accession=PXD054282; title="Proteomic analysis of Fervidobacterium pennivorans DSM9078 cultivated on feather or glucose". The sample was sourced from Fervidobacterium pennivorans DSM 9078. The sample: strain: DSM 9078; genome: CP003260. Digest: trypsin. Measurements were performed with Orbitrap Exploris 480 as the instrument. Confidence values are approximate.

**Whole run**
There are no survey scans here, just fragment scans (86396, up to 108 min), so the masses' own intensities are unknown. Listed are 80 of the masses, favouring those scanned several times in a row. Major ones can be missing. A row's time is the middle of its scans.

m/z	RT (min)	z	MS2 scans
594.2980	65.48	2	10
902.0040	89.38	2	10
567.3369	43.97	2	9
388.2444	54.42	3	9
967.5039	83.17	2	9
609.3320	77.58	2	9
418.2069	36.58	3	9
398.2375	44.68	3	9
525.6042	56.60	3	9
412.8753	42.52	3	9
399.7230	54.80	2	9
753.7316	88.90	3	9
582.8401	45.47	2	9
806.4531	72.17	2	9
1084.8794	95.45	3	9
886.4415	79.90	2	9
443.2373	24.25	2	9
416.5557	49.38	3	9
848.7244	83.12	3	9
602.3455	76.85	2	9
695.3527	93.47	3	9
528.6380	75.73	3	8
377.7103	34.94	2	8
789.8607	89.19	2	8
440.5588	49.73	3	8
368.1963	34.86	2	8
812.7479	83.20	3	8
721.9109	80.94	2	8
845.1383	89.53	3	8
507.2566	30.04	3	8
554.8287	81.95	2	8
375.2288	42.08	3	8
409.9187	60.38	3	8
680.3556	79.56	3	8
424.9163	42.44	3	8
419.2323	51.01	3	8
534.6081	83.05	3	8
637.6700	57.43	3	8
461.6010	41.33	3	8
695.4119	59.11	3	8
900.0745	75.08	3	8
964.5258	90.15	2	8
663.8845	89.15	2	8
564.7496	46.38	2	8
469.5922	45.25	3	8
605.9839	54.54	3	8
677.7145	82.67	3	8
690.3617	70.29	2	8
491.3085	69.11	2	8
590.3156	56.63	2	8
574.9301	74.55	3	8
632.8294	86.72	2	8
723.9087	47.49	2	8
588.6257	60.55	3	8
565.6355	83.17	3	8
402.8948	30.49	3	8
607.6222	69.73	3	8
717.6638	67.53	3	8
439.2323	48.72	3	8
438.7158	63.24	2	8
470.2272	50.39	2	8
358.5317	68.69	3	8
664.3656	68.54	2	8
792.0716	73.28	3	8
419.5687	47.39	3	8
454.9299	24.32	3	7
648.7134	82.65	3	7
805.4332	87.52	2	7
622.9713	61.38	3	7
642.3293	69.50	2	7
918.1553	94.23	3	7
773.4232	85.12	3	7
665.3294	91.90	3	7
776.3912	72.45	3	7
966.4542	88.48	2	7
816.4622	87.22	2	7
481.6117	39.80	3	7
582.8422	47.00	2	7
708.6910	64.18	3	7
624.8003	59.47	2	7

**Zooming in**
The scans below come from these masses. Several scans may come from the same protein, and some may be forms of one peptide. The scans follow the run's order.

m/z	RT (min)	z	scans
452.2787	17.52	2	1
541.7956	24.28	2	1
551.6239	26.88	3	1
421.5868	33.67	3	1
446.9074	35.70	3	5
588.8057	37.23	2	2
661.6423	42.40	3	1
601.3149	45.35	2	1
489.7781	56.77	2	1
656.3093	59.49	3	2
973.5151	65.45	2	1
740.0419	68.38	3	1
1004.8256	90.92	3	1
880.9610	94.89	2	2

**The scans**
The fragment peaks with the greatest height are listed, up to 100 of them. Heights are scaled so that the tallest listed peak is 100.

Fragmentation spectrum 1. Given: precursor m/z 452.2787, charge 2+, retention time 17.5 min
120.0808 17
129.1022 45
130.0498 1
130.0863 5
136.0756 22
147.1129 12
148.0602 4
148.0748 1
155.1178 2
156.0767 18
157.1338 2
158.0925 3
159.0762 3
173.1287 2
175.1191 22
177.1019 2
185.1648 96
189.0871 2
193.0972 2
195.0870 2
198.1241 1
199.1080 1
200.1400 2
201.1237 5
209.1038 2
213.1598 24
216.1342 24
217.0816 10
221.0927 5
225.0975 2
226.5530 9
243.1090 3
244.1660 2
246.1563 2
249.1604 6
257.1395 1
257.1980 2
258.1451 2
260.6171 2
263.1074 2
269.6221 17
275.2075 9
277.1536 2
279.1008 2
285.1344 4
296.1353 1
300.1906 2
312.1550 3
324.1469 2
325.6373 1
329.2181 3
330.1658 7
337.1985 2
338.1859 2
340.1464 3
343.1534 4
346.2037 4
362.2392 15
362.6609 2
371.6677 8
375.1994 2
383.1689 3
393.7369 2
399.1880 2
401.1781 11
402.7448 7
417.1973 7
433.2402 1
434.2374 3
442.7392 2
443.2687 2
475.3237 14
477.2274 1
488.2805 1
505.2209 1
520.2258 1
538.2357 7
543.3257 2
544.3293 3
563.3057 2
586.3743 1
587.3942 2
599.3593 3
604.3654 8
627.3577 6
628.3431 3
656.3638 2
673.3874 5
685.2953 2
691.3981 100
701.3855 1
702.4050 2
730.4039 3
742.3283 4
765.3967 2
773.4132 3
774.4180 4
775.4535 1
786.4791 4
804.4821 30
Putative peptide: VLSEISKK
Confidence: high
Fragment annotation:
- y1-H2O, 129.1022
- y1-NH3, 130.0863
- y1, 147.1129
- internal-LS-CO, 173.1287
- a2, 185.1648
- internal-SE-CO, 189.0871
- internal-SK-H2O, 198.1241
- internal-LS, 201.1237
- b2, 213.1598
- internal-SK, 216.1342
- internal-SE, 217.0816
- y2-H2O, 257.1980
- y2, 275.2075
- b3, 300.1906
- internal-LSE-H2O, 312.1550
- internal-ISK, 329.2181
- internal-LSE, 330.1658
- y6-H2O++, 337.1985
- y6++, 346.2037
- y3, 362.2392
- y7-H2O++, 393.7369
- y7++, 402.7448
- internal-SEIS, 417.1973
- parent-H2O++, 443.2687
- y4, 475.3237
- y5, 604.3654
- y6-H2O, 673.3874
- y6, 691.3981
- y7-H2O, 786.4791
- y7, 804.4821

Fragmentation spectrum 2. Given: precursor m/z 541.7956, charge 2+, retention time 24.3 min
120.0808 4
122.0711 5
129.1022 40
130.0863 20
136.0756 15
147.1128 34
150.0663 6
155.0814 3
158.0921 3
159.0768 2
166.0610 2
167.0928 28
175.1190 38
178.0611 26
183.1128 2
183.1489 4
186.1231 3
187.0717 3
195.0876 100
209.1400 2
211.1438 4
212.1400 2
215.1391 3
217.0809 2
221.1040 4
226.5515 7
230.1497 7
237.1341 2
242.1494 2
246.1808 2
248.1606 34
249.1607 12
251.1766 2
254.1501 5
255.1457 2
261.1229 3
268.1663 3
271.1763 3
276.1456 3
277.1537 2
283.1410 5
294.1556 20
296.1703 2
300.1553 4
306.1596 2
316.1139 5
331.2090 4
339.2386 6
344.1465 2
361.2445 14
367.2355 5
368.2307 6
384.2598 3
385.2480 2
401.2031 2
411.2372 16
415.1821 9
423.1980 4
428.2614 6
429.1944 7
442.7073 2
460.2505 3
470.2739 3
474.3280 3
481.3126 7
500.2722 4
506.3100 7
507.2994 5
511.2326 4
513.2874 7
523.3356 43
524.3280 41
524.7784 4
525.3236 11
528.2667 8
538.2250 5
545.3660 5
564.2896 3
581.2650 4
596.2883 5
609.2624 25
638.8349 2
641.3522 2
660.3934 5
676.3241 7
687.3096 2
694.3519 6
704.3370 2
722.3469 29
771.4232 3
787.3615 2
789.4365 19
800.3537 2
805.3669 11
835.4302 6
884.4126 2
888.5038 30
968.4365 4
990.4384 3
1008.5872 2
Putative peptide: GHVEDAIITK
Confidence: high
Fragment annotation:
- y1-H2O, 129.1022
- y1-NH3, 130.0863
- y1, 147.1128
- internal-DA-CO, 159.0768
- a2, 167.0928
- internal-DA, 187.0717
- b2, 195.0876
- internal-HV-CO, 209.1400
- internal-IT, 215.1391
- y2-H2O, 230.1497
- internal-HV, 237.1341
- y2, 248.1606
- b3-H2O, 276.1456
- b3, 294.1556
- internal-DAI, 300.1553
- internal-EDA, 316.1139
- internal-VED, 344.1465
- y3, 361.2445
- internal-VEDA, 415.1821
- b4, 423.1980
- internal-EDAI, 429.1944
- y4, 474.3280
- y9++, 513.2874
- b5, 538.2250
- y5, 545.3660
- a6, 581.2650
- b6, 609.2624
- y6, 660.3934
- a7, 694.3519
- b7-H2O, 704.3370
- b7, 722.3469
- y7-H2O, 771.4232
- y7, 789.4365
- b8, 835.4302
- y8, 888.5038
Another precursor seems to contribute: LYESEGVER [z=2] - y1 175.1190, b2 277.1537, y4 460.2505, y6 676.3241, y7 805.3669, y8 968.4365

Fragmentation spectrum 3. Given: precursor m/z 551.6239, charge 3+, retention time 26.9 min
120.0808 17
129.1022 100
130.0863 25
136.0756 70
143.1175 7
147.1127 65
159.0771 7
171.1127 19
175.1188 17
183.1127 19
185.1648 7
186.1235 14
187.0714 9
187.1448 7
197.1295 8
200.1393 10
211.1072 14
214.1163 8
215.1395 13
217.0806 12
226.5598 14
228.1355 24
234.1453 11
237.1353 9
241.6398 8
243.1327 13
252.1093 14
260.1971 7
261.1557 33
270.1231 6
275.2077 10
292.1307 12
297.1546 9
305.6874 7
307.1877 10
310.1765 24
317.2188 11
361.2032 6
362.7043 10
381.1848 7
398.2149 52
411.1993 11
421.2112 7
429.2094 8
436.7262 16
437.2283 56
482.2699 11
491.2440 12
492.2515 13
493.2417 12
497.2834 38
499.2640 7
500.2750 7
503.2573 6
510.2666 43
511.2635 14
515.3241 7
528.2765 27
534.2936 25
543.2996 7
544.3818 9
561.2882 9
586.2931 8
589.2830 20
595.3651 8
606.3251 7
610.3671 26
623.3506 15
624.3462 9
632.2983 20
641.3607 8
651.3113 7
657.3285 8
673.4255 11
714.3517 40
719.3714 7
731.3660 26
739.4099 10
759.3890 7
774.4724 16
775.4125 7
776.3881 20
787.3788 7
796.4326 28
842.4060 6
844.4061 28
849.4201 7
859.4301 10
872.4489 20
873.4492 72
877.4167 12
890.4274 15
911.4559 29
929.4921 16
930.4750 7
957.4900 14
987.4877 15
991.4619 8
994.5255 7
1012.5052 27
Putative peptide: EGKNVLTDGEIVHNK
Confidence: high
Fragment annotation:
- y1-H2O, 129.1022
- y1-NH3, 130.0863
- y1, 147.1127
- a2, 159.0771
- b2, 187.0714
- y2, 261.1557
- b3-H2O, 297.1546
- y5++, 305.6874
- y6-H2O++, 361.2032
- b7-H2O++, 362.7043
- y3-NH3, 381.1848
- y3, 398.2149
- b4-H2O, 411.1993
- b4, 429.2094
- y4, 497.2834
- b5-H2O, 510.2666
- b5, 528.2765
- y5, 610.3671
- b6-H2O, 623.3506
- b6, 641.3607
- y6, 739.4099
- y7, 796.4326
- y8, 911.4559
- y9, 1012.5052
Another precursor seems to contribute: NRLDSAGYTEAVVKK [z=3] - y2 275.2077, b4 499.2640, y5 544.3818, b5 586.2931, b6 657.3285, y6 673.4255, b7 714.3517, y7 774.4724, b8 877.4167

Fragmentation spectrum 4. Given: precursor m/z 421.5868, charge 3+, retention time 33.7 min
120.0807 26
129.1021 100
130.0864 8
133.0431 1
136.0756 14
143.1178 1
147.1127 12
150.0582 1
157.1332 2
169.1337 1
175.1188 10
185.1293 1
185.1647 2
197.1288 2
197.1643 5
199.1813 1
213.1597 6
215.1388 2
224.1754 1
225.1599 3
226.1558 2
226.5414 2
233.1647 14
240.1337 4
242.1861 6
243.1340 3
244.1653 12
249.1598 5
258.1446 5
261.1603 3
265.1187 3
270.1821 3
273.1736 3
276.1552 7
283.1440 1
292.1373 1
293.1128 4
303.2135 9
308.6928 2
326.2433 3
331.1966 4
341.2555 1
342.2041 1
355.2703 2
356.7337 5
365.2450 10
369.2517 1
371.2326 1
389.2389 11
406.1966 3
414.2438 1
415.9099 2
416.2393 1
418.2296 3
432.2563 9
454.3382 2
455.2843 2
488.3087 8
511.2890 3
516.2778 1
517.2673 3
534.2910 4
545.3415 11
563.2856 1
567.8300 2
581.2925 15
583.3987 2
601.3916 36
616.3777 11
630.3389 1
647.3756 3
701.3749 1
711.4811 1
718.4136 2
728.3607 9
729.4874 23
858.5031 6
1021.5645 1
Putative peptide: KLYELALEKR
Confidence: high
Fragment annotation:
- immonium Y, 136.0756
- y1, 175.1188
- b2-H2O, 224.1754
- b2-NH3, 225.1599
- b2, 242.1861
- y4++, 273.1736
- y2, 303.2135
- y5++, 308.6928
- internal-LYE, 406.1966
- y3-H2O, 414.2438
- parent-NH3+++, 415.9099
- y3, 432.2563
- y8++, 511.2890
- b4-H2O, 516.2778
- b4-NH3, 517.2673
- b4, 534.2910
- y4, 545.3415
- y9++, 567.8300
- y5, 616.3777
- b5, 647.3756
- b6, 718.4136
- y7, 858.5031
- y8, 1021.5645
Another precursor seems to contribute: IKLVLEK [z=2] - y1 147.1127, y2 276.1552, b3 355.2703, y3 389.2389, b4 454.3382, y4 488.3087, y5 601.3916, y6 729.4874

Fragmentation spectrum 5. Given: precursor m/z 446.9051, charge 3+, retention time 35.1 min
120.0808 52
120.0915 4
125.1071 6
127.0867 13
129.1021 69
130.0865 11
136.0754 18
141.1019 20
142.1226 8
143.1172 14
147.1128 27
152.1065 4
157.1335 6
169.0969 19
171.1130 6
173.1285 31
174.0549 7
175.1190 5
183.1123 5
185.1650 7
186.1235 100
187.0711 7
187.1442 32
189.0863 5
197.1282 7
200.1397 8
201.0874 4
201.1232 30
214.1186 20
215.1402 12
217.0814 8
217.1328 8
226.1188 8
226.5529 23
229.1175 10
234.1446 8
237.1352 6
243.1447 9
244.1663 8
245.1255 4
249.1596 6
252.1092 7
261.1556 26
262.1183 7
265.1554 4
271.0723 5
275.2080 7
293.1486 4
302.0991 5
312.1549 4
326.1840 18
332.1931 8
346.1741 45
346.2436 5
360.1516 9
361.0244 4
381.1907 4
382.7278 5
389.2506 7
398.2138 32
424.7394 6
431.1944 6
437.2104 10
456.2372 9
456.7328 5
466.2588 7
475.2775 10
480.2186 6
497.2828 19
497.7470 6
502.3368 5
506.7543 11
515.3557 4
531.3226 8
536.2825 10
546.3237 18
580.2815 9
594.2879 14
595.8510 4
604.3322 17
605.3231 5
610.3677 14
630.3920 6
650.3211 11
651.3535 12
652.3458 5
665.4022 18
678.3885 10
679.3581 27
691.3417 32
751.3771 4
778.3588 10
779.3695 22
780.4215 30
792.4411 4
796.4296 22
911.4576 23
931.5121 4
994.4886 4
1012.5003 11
Against scan 3, the neutral mass is about 314.16 Da lighter. Recurring here: that scan's y1, y2, y3, y4, y5, y7, y8 and y9. Shifted by that mass: that scan's b5 to 214.1186 (b2 here).
Putative peptide: NVLTDGEIVHNK
Confidence: high
Fragment annotation:
- y1-H2O, 129.1021
- y1-NH3, 130.0865
- y1, 147.1128
- a2, 186.1235
- b2, 214.1186
- y2-H2O, 243.1447
- y2, 261.1556
- internal-DGE, 302.0991
- y3-NH3, 381.1907
- y3, 398.2138
- y8++, 456.2372
- y4, 497.2828
- y9-H2O++, 497.7470
- y9++, 506.7543
- y5, 610.3677
- y7, 796.4296
- y8, 911.4576
- y9-H2O, 994.4886
- y9, 1012.5003
Another precursor seems to contribute: FFREVIAEAKK [z=3] - y2 275.2080, y3 346.2436, y5 546.3237, b5 679.3581, b6 792.4411

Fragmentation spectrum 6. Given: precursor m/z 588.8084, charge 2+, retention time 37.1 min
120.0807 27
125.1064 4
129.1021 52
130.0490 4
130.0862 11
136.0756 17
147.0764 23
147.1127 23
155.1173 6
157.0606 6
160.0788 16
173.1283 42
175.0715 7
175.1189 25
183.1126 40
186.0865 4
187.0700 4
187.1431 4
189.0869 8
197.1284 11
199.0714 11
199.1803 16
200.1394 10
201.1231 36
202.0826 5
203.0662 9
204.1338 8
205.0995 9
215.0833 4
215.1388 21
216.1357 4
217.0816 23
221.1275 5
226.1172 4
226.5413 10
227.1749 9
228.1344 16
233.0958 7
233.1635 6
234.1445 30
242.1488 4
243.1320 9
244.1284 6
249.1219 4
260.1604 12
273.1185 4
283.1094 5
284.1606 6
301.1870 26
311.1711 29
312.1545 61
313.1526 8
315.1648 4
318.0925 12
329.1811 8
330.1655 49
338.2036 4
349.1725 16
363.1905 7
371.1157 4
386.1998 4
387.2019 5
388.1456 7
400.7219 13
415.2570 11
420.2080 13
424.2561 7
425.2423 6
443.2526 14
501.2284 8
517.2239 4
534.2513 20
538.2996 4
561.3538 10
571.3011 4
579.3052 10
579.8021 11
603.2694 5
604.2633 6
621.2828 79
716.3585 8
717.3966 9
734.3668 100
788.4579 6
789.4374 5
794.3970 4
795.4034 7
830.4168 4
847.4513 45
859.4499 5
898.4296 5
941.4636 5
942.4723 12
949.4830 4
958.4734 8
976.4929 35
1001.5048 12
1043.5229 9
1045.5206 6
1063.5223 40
Putative peptide: LSEILSNADSK
Confidence: high
Fragment annotation:
- y1-H2O, 129.1021
- y1-NH3, 130.0862
- y1, 147.1127
- a2, 173.1283
- internal-DS-CO, 175.0715
- b2-H2O, 183.1126
- internal-NA, 186.0865
- internal-AD, 187.0700
- internal-SE-CO, 189.0869
- internal-SE-H2O, 199.0714
- internal-IL-CO, 199.1803
- b2, 201.1231
- internal-SN, 202.0826
- internal-DS, 203.0662
- internal-EI-CO, 215.1388
- y2-H2O, 216.1357
- internal-SE, 217.0816
- internal-IL, 227.1749
- y2, 234.1445
- internal-EI, 243.1320
- internal-SNA, 273.1185
- b3-H2O, 312.1545
- internal-LSN, 315.1648
- b3, 330.1655
- y3, 349.1725
- internal-LSNA, 386.1998
- internal-SNAD, 388.1456
- a4, 415.2570
- y4, 420.2080
- b4-H2O, 425.2423
- b4, 443.2526
- y5-NH3, 517.2239
- y5, 534.2513
- parent-H2O++, 579.8021
- y6-H2O, 603.2694
- y6, 621.2828
- y7-H2O, 716.3585
- y7, 734.3668
- y8-NH3, 830.4168
- y8, 847.4513
- y9, 976.4929
- y10-H2O, 1045.5206
- y10, 1063.5223

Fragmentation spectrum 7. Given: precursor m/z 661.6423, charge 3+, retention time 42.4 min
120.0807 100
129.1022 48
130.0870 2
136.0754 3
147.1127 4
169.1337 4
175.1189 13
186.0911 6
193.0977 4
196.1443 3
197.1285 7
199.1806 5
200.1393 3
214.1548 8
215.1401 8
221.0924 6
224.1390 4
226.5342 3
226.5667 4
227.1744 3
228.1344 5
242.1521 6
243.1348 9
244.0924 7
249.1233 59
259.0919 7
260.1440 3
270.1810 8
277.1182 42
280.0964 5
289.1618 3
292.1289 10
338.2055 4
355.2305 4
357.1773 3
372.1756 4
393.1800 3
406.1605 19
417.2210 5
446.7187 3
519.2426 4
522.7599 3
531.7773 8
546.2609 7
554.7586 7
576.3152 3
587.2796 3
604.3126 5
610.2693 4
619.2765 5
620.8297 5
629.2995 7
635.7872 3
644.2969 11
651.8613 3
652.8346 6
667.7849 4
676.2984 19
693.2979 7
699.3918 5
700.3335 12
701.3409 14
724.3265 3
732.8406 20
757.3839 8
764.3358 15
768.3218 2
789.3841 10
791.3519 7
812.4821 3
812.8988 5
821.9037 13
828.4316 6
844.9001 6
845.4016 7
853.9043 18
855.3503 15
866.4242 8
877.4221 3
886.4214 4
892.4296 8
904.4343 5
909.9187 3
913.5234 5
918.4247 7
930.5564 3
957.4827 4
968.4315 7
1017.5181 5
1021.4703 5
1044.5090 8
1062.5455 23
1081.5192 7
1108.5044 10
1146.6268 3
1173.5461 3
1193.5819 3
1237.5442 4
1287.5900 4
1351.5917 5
Putative peptide: FEELLNESEKAM(ox)EQNR
Confidence: high
Fragment annotation:
- immonium F, 120.0807
- y1, 175.1189
- internal-LL-CO, 199.1806
- internal-KA, 200.1393
- internal-EL-CO, 215.1401
- internal-LL, 227.1744
- internal-LN, 228.1344
- internal-EL, 243.1348
- internal-NE, 244.0924
- a2, 249.1233
- internal-EE, 259.0919
- b2, 277.1182
- y2, 289.1618
- internal-LNE, 357.1773
- internal-EEL, 372.1756
- b3, 406.1605
- y3, 417.2210
- y7++, 446.7187
- b4, 519.2426
- y9-CH4SO++, 522.7599
- y4, 546.2609
- y9++, 554.7586
- y10-CH4SO++, 587.2796
- y10-H2O++, 610.2693
- y10++, 619.2765
- y5-CH4SO, 629.2995
- y11-CH4SO++, 644.2969
- y11-NH3++, 667.7849
- y11++, 676.2984
- y5, 693.2979
- y6-CH4SO, 700.3335
- y12-NH3++, 724.3265
- y12++, 732.8406
- y13-CH4SO++, 757.3839
- y6, 764.3358
- y13++, 789.3841
- y14-CH4SO++, 821.9037
- y7-CH4SO, 828.4316
- y14-H2O++, 844.9001
- y14-H2O++ 13C, 845.4016
- y14++, 853.9043
- y15-CH4SO++, 886.4214
- y7, 892.4296
- y15-NH3++, 909.9187
- y15++, 918.4247
- y8, 1021.4703
- y9-CH4SO, 1044.5090
- y9, 1108.5044
- y10-CH4SO, 1173.5461
- y10, 1237.5442
- y11-CH4SO, 1287.5900
- y11, 1351.5917

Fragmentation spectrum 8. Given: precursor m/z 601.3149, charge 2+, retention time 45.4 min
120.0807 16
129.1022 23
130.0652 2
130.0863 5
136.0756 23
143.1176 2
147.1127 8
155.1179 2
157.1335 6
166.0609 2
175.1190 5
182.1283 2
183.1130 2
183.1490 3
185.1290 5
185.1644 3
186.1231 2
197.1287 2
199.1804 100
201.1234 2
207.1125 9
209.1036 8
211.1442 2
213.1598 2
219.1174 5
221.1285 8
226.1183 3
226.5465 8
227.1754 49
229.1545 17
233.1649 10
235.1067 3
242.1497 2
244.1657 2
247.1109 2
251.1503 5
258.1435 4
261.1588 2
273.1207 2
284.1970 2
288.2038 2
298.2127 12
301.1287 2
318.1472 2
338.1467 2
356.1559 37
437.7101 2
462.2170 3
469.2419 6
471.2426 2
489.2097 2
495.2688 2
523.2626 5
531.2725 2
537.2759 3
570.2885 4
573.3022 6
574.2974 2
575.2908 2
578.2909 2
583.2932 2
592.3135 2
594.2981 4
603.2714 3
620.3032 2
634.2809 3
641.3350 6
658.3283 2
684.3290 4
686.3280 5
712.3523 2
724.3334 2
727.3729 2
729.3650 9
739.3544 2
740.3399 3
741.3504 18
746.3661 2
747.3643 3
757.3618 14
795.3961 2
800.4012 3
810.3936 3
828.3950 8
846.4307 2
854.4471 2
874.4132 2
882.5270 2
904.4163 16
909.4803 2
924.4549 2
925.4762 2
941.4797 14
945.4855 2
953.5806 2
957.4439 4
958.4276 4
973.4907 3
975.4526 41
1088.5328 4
Putative peptide: IIAYGNTLHAE
Confidence: high
Fragment annotation:
- immonium Y, 136.0756
- internal-IA-CO, 157.1335
- internal-IA, 185.1290
- a2, 199.1804
- internal-AY-CO, 207.1125
- internal-HA, 209.1036
- b2, 227.1754
- internal-AY, 235.1067
- internal-LH, 251.1503
- internal-GNT, 273.1207
- b3, 298.2127
- y3-H2O, 338.1467
- y3, 356.1559
- y4, 469.2419
- y5, 570.2885
- parent-H2O++, 592.3135
- y6, 684.3290
- y7, 741.3504
- y8, 904.4163
- y9-H2O, 957.4439
- y9-NH3, 958.4276
- y9, 975.4526
- y10, 1088.5328

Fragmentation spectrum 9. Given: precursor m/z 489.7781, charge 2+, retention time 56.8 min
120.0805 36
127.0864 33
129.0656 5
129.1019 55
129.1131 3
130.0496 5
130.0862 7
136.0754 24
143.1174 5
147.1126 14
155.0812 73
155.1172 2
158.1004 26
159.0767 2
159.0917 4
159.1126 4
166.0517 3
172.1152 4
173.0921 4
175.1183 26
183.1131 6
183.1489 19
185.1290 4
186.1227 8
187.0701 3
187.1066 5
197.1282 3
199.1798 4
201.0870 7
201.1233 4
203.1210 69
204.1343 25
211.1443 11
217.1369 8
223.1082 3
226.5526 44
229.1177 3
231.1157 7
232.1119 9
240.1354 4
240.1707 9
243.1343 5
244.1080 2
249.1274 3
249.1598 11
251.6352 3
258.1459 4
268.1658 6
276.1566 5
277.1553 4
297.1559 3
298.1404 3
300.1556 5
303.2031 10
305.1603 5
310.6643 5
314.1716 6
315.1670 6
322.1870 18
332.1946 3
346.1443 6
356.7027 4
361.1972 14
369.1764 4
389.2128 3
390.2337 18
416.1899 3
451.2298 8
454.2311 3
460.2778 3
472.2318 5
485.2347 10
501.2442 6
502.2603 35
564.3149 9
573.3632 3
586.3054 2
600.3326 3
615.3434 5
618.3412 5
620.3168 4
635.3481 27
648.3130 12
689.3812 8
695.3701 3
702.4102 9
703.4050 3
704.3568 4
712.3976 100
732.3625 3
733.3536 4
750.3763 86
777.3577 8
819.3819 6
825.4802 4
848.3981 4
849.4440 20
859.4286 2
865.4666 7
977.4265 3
Putative peptide: LYELALEK
Confidence: low
Not ruled out: LYEIALEK (low)
The sequence fits with Ile and with Leu.
Fragment annotation, assuming the first:
- y1-H2O, 129.1019
- y1-NH3, 130.0862
- immonium Y, 136.0754
- y1, 147.1126
- a2, 249.1598
- y2-H2O, 258.1459
- y2, 276.1566
- b2, 277.1553
- y4, 460.2778
- y5, 573.3632
- y6, 702.4102
- b6, 703.4050
- y7, 865.4666

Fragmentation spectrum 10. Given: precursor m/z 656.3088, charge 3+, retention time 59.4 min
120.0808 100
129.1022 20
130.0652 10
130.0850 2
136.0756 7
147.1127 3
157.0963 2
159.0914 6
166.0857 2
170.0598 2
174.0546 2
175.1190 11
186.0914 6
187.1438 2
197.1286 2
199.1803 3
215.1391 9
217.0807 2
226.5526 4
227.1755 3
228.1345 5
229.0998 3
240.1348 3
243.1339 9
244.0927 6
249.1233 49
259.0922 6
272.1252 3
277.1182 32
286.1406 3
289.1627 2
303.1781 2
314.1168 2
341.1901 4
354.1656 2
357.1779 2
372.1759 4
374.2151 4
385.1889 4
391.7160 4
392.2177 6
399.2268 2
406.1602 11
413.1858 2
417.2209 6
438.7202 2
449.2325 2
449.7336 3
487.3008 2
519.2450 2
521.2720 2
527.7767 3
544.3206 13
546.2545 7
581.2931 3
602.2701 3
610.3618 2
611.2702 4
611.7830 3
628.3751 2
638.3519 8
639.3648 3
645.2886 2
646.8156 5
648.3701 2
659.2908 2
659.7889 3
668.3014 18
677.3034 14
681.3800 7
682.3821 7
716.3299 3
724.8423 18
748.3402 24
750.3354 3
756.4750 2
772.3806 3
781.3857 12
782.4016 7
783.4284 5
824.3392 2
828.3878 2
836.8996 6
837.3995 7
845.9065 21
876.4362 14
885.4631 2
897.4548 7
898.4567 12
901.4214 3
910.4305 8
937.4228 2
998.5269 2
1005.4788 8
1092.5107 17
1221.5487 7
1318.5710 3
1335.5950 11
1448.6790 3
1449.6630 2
Compared with scan 7, the neutral mass is about 16.00 Da lighter. Shared peaks include scan 7's b2, b3, b4, y1, y2 and y3. Shifted by that mass, divided by the ion's charge: scan 7's y5 to 677.3034, y6 to 748.3402, y7 to 876.4362, y7++ to 438.7202, y8 to 1005.4788.
Putative peptide: FEELLNESEKAMEQNR
Confidence: high
Fragment annotation:
- immonium F, 120.0808
- y1, 175.1190
- internal-LL-CO, 199.1803
- internal-EL-CO, 215.1391
- internal-ES, 217.0807
- internal-LL, 227.1755
- internal-LN, 228.1345
- internal-EL, 243.1339
- internal-NE, 244.0927
- a2, 249.1233
- internal-EE, 259.0922
- b2, 277.1182
- y2, 289.1627
- internal-EEL-H2O, 354.1656
- internal-LNE, 357.1779
- internal-EEL, 372.1759
- b3, 406.1602
- y3, 417.2209
- y7++, 438.7202
- b4, 519.2450
- y10-H2O++, 602.2701
- y5-H2O, 659.2908
- y11-NH3++, 659.7889
- y11++, 668.3014
- y5, 677.3034
- y12-NH3++, 716.3299
- y12++, 724.8423
- y6, 748.3402
- y13-H2O++, 772.3806
- y13++, 781.3857
- y14-H2O++, 836.8996
- y14-NH3++, 837.3995
- y14++, 845.9065
- y7, 876.4362
- y15-H2O++, 901.4214
- y15++, 910.4305
- y8, 1005.4788
- y9, 1092.5107
- y10, 1221.5487
- y11-NH3, 1318.5710
- y11, 1335.5950
- y12, 1448.6790

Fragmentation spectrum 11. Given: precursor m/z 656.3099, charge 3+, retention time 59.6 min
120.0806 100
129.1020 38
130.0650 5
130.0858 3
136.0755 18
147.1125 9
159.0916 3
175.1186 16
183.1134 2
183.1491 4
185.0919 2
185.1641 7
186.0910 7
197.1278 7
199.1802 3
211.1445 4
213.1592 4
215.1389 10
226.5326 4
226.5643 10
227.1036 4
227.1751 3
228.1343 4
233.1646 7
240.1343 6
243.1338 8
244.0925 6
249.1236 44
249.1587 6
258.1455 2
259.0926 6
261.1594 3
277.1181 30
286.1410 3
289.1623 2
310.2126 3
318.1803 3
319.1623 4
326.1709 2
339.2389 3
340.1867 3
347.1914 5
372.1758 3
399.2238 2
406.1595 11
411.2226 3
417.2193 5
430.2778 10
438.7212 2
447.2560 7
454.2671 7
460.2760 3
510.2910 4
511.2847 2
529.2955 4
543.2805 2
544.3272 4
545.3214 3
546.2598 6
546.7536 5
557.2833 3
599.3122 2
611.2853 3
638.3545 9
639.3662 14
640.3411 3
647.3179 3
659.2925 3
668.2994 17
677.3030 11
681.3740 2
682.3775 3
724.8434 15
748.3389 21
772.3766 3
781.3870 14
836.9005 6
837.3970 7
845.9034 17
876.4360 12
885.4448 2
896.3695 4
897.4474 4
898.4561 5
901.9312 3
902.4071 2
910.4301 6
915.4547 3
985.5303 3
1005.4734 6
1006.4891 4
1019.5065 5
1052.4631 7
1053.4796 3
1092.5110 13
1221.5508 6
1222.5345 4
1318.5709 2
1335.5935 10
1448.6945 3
Same precursor as scan 10 and at about the same time. The peaks in common include scan 10's y10, y11, y11++, y12, y12++, y13++, y14++ and y15++.
Putative peptide: FEELLNESEKAMEQNR
Confidence: high
Fragment annotation:
- immonium F, 120.0806
- y1, 175.1186
- internal-LL-CO, 199.1802
- internal-EL-CO, 215.1389
- internal-LL, 227.1751
- internal-LN, 228.1343
- internal-EK-H2O, 240.1343
- internal-EL, 243.1338
- internal-NE, 244.0925
- a2, 249.1236
- internal-EK, 258.1455
- internal-EE, 259.0926
- b2, 277.1181
- y2, 289.1623
- internal-EEL, 372.1758
- b3, 406.1595
- y3, 417.2193
- y7++, 438.7212
- y4, 546.2598
- y9++, 546.7536
- y10++, 611.2853
- y5-H2O, 659.2925
- y11++, 668.2994
- y5, 677.3030
- y12++, 724.8434
- y6, 748.3389
- y13-H2O++, 772.3766
- y13++, 781.3870
- y14-H2O++, 836.9005
- y14-NH3++, 837.3970
- y14++, 845.9034
- y7, 876.4360
- y15++, 910.4301
- y8, 1005.4734
- y9, 1092.5110
- y10, 1221.5508
- y11-NH3, 1318.5709
- y11, 1335.5935
- y12, 1448.6945

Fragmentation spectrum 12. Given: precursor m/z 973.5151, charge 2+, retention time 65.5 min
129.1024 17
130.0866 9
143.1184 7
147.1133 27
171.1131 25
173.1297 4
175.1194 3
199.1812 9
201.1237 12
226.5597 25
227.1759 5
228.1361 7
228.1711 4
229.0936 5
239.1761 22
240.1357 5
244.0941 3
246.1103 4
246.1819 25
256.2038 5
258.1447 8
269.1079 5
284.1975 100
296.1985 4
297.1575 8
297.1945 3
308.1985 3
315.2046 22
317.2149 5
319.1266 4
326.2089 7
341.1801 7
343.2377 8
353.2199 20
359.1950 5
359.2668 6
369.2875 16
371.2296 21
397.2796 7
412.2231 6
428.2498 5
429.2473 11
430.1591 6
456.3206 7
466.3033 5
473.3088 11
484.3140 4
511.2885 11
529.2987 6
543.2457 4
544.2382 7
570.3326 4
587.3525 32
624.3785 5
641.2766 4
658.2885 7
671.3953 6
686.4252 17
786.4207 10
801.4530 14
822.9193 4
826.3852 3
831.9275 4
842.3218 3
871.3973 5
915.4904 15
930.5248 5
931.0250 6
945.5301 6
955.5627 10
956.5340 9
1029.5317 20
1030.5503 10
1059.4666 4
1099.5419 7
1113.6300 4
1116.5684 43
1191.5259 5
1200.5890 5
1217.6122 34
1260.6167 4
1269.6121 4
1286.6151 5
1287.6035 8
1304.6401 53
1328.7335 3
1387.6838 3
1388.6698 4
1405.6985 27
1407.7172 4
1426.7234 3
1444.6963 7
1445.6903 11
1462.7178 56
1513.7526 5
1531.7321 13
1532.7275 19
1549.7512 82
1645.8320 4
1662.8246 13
Putative peptide: IGILSGTSTSNNDVNNIVK
Confidence: high
Fragment annotation:
- y1-H2O, 129.1024
- y1-NH3, 130.0866
- a2, 143.1184
- y1, 147.1133
- b2, 171.1131
- internal-LS-CO, 173.1297
- internal-IL-CO, 199.1812
- internal-LS, 201.1237
- internal-IL, 227.1759
- internal-NI, 228.1361
- y2-H2O, 228.1711
- internal-NN, 229.0936
- internal-LSG-H2O, 240.1357
- internal-SGT, 246.1103
- y2, 246.1819
- a3, 256.2038
- internal-LSG, 258.1447
- b3, 284.1975
- internal-LSGT, 359.1950
- y3, 359.2668
- a4, 369.2875
- internal-GILS, 371.2296
- b4, 397.2796
- a5, 456.3206
- b5-H2O, 466.3033
- y4, 473.3088
- b5, 484.3140
- y5-NH3, 570.3326
- y5, 587.3525
- b7-H2O, 624.3785
- y6, 686.4252
- y7, 801.4530
- y16-H2O++, 822.9193
- y16++, 831.9275
- y8, 915.4904
- y9, 1029.5317
- y10-NH3, 1099.5419
- y10, 1116.5684
- y11-NH3, 1200.5890
- y11, 1217.6122
- b13, 1260.6167
- y12, 1304.6401
- y13-H2O, 1387.6838
- y13-NH3, 1388.6698
- y13, 1405.6985
- y14-H2O, 1444.6963
- y14-NH3, 1445.6903
- y14, 1462.7178
- y15-H2O, 1531.7321
- y15-NH3, 1532.7275
- y15, 1549.7512
- y16, 1662.8246

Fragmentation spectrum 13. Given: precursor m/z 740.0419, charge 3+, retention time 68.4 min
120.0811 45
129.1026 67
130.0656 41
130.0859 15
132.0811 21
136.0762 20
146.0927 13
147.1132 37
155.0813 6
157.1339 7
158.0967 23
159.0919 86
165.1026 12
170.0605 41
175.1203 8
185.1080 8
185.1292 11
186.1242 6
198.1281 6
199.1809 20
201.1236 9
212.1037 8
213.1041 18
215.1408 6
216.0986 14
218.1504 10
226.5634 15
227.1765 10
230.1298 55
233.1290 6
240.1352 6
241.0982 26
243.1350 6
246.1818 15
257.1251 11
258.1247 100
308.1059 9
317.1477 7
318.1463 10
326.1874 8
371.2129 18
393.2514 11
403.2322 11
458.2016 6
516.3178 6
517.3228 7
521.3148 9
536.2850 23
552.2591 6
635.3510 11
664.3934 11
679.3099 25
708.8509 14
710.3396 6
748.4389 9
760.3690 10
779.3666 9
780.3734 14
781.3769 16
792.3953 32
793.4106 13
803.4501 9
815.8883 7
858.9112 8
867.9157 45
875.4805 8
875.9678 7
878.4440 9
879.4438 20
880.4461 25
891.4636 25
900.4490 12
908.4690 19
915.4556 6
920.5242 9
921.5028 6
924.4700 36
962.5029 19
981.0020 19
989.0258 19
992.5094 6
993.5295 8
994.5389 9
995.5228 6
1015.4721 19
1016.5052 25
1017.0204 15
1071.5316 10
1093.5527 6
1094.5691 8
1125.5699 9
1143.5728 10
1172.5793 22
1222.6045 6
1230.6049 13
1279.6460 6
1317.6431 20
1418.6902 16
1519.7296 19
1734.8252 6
Putative peptide: WAIISQTTSSKDSYEQFVK
Confidence: high
Fragment annotation:
- immonium F, 120.0811
- y1-H2O, 129.1026
- y1-NH3, 130.0859
- immonium Y, 136.0762
- y1, 147.1132
- internal-AI-CO, 157.1339
- immonium W, 159.0919
- internal-AI, 185.1292
- internal-II-CO, 199.1809
- internal-IS, 201.1236
- internal-SQ, 216.0986
- internal-II, 227.1765
- a2, 230.1298
- y2, 246.1818
- b2, 258.1247
- internal-SQT, 317.1477
- b3, 371.2129
- y3, 393.2514
- y4, 521.3148
- y13++, 760.3690
- y14-NH3++, 815.8883
- y15-H2O++, 858.9112
- y15++, 867.9157
- y7, 900.4490
- y16-H2O++, 915.4556
- y17++, 981.0020
- y8, 1015.4721
- y9-H2O, 1125.5699
- y9, 1143.5728
- y10, 1230.6049
- y11, 1317.6431
- y12, 1418.6902
- y13, 1519.7296
- y15, 1734.8252

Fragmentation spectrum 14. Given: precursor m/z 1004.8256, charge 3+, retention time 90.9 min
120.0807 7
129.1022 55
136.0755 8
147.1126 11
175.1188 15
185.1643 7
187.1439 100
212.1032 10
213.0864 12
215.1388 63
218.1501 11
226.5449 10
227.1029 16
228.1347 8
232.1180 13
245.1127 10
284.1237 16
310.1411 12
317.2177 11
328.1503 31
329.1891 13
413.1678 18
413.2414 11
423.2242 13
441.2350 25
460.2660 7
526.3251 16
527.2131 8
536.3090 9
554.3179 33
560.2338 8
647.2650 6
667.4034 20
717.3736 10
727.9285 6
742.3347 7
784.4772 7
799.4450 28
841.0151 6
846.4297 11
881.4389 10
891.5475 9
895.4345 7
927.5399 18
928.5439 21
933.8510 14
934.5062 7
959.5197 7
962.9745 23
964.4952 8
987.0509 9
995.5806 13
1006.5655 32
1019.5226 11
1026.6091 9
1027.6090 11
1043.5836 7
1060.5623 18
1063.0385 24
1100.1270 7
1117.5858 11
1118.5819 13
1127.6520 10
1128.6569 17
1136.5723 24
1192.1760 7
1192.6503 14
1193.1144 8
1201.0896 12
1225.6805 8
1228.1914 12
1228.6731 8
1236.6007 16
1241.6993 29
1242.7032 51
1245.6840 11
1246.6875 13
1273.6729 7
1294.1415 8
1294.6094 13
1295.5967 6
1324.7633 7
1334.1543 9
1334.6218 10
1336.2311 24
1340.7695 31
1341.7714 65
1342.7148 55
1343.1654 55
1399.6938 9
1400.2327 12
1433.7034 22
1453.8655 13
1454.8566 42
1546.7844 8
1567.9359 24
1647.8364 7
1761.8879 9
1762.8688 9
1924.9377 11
Putative peptide: TLNPDAEFSIYNTIC(cam)NVTIEREDVAK
Confidence: high
Fragment annotation:
- immonium F, 120.0807
- y1-H2O, 129.1022
- immonium Y, 136.0755
- y1, 147.1126
- a2, 187.1439
- b2, 215.1388
- y2, 218.1501
- internal-PDA, 284.1237
- y3, 317.2177
- internal-PDAE, 413.1678
- internal-PDAEF, 560.2338
- internal-PDAEFS, 647.2650
- y7, 846.4297
- y15++, 881.4389
- y23+++, 895.4345
- y8, 959.5197
- y16++, 962.9745
- y17++, 1019.5226
- y9, 1060.5623
- y18++, 1063.0385
- y19++, 1136.5723
- y20++, 1201.0896
- y21++, 1236.6007
- y11, 1273.6729
- y12, 1433.7034
- y13, 1546.7844
- y14, 1647.8364
- y15, 1761.8879
- y16, 1924.9377

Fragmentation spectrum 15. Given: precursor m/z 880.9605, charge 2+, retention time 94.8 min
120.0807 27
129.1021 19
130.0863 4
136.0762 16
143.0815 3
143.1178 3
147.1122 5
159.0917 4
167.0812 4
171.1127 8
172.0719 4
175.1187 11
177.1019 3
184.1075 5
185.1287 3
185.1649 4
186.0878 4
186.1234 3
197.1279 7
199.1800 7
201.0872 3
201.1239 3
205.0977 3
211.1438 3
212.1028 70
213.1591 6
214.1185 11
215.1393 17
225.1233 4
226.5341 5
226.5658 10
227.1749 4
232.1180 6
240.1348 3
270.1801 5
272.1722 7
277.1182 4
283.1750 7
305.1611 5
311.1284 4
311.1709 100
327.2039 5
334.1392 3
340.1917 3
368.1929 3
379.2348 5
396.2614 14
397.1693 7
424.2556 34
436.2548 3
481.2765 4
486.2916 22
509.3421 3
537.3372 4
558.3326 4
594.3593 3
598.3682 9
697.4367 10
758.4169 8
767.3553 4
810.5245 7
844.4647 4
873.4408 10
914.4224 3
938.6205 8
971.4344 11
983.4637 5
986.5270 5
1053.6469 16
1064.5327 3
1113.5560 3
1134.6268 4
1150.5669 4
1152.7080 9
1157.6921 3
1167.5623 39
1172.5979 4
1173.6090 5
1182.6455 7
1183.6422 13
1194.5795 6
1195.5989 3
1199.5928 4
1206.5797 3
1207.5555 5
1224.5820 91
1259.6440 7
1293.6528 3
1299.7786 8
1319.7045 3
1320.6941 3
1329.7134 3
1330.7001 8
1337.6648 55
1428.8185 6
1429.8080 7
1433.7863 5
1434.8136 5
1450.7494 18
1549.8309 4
Putative peptide: PNVIIGPVGFC(cam)FGVER
Confidence: high
Fragment annotation:
- immonium F, 120.0807
- internal-IG-CO, 143.1178
- internal-IG, 171.1127
- y1, 175.1187
- internal-GF-CO, 177.1019
- a2, 184.1075
- internal-VI-CO, 185.1649
- internal-NV-CO, 186.1234
- internal-PV, 197.1279
- internal-II-CO, 199.1800
- internal-GF, 205.0977
- b2, 212.1028
- internal-VI, 213.1591
- internal-NV, 214.1185
- internal-II, 227.1749
- a3, 283.1750
- b3, 311.1709
- internal-NVI, 327.2039
- a4, 396.2614
- b4, 424.2556
- a5, 509.3421
- b5, 537.3372
- b6, 594.3593
- y6, 767.3553
- y7, 914.4224
- y8, 971.4344
- y10, 1167.5623
- y11-H2O, 1206.5797
- y11-NH3, 1207.5555
- y11, 1224.5820
- y12, 1337.6648
- y13, 1450.7494
- y14, 1549.8309
Another precursor seems to contribute: GAGFEFVDKIVGGVIPR [z=2] - b3 186.0878, y2 272.1722, y6 598.3682, y7 697.4367, y8 810.5245, y10 1053.6469, b10 1064.5327, y11 1152.7080, y12 1299.7786, y13 1428.8185

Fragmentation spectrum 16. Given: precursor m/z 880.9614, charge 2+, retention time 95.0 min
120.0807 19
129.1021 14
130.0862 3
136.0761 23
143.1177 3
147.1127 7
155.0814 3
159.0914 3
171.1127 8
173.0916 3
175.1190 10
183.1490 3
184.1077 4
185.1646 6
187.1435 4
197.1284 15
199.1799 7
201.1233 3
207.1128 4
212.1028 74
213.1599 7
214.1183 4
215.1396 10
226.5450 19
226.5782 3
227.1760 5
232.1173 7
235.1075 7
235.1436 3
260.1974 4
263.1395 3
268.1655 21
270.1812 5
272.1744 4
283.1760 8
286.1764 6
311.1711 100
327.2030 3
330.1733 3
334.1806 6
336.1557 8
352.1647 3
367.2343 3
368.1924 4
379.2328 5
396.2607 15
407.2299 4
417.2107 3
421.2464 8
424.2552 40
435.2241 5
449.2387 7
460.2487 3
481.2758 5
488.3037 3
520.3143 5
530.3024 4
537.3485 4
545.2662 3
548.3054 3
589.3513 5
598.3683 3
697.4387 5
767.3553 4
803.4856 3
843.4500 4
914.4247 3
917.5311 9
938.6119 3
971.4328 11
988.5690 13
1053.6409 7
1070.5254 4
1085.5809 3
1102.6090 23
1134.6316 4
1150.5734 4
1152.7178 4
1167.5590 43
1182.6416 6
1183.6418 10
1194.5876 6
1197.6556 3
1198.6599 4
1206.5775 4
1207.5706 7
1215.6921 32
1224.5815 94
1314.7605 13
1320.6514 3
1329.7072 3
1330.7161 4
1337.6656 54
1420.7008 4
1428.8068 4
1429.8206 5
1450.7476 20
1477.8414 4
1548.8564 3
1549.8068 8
Same precursor as scan 15 and at about the same time. The peaks in common include scan 15's y6, y7, y8, y10, y11, y12, y13 and y14.
Putative peptide: PNVIIGPVGFC(cam)FGVER
Confidence: high
Fragment annotation:
- immonium F, 120.0807
- internal-IG-CO, 143.1177
- internal-GP, 155.0814
- internal-IG, 171.1127
- y1, 175.1190
- a2, 184.1077
- internal-VI-CO, 185.1646
- internal-PV, 197.1284
- internal-II-CO, 199.1799
- b2, 212.1028
- internal-VI, 213.1599
- internal-NV, 214.1183
- internal-II, 227.1760
- internal-IGP, 268.1655
- a3, 283.1760
- b3, 311.1711
- internal-NVI, 327.2030
- internal-IGPV, 367.2343
- a4, 396.2607
- b4-NH3, 407.2299
- b4, 424.2552
- y4, 460.2487
- b5-NH3, 520.3143
- y6, 767.3553
- y7, 914.4247
- y8, 971.4328
- y10, 1167.5590
- y11-H2O, 1206.5775
- y11, 1224.5815
- y12-NH3, 1320.6514
- y12, 1337.6656
- y13, 1450.7476
- y14, 1549.8068
Another precursor seems to contribute: GAGFEFVDKIVGGVIPR [z=2] - y6 598.3683, y7 697.4387, y9 938.6119, y10 1053.6409

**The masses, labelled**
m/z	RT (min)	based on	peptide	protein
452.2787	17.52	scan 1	VLSEISKK	(E)-4-hydroxy-3-methyl-but-2-enyl pyrophosphate reductase (H9UEJ1)
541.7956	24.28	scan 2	GHVEDAIITK	(E)-4-hydroxy-3-methyl-but-2-enyl pyrophosphate reductase (H9UEJ1)
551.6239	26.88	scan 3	EGKNVLTDGEIVHNK	(E)-4-hydroxy-3-methyl-but-2-enyl pyrophosphate reductase (H9UEJ1)
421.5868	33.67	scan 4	KLYELALEKR	(E)-4-hydroxy-3-methyl-but-2-enyl pyrophosphate reductase (H9UEJ1)
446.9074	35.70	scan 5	NVLTDGEIVHNK	(E)-4-hydroxy-3-methyl-but-2-enyl pyrophosphate reductase (H9UEJ1)
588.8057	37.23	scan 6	LSEILSNADSK	(E)-4-hydroxy-3-methyl-but-2-enyl pyrophosphate reductase (H9UEJ1)
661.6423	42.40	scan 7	FEELLNESEKAM(ox)EQNR	(E)-4-hydroxy-3-methyl-but-2-enyl pyrophosphate reductase (H9UEJ1)
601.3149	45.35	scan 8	IIAYGNTLHAE	(E)-4-hydroxy-3-methyl-but-2-enyl pyrophosphate reductase (H9UEJ1)
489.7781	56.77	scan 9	LYELALEK (I or L uncertain)	(E)-4-hydroxy-3-methyl-but-2-enyl pyrophosphate reductase (H9UEJ1)
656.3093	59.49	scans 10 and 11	FEELLNESEKAMEQNR	(E)-4-hydroxy-3-methyl-but-2-enyl pyrophosphate reductase (H9UEJ1)
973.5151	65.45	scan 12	IGILSGTSTSNNDVNNIVK	(E)-4-hydroxy-3-methyl-but-2-enyl pyrophosphate reductase (H9UEJ1)
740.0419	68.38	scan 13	WAIISQTTSSKDSYEQFVK	(E)-4-hydroxy-3-methyl-but-2-enyl pyrophosphate reductase (H9UEJ1)
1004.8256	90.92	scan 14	TLNPDAEFSIYNTIC(cam)NVTIEREDVAK	(E)-4-hydroxy-3-methyl-but-2-enyl pyrophosphate reductase (H9UEJ1)
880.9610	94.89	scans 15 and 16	PNVIIGPVGFC(cam)FGVER	(E)-4-hydroxy-3-methyl-but-2-enyl pyrophosphate reductase (H9UEJ1)

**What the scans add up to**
- Scans 1, 2, 3, 4, 5, 6, 7, 8, 9, 10, 11, 12, 13, 14, 15 and 16: 13 peptides of (E)-4-hydroxy-3-methyl-but-2-enyl pyrophosphate reductase (Ferpe_1885, H9UEJ1). These scans cover residues 2-17, 28-42, 77-84, 112-122, 128-137, 147-165, 169-194, 216-225, 247-276 and 317-332 of its 865 residues.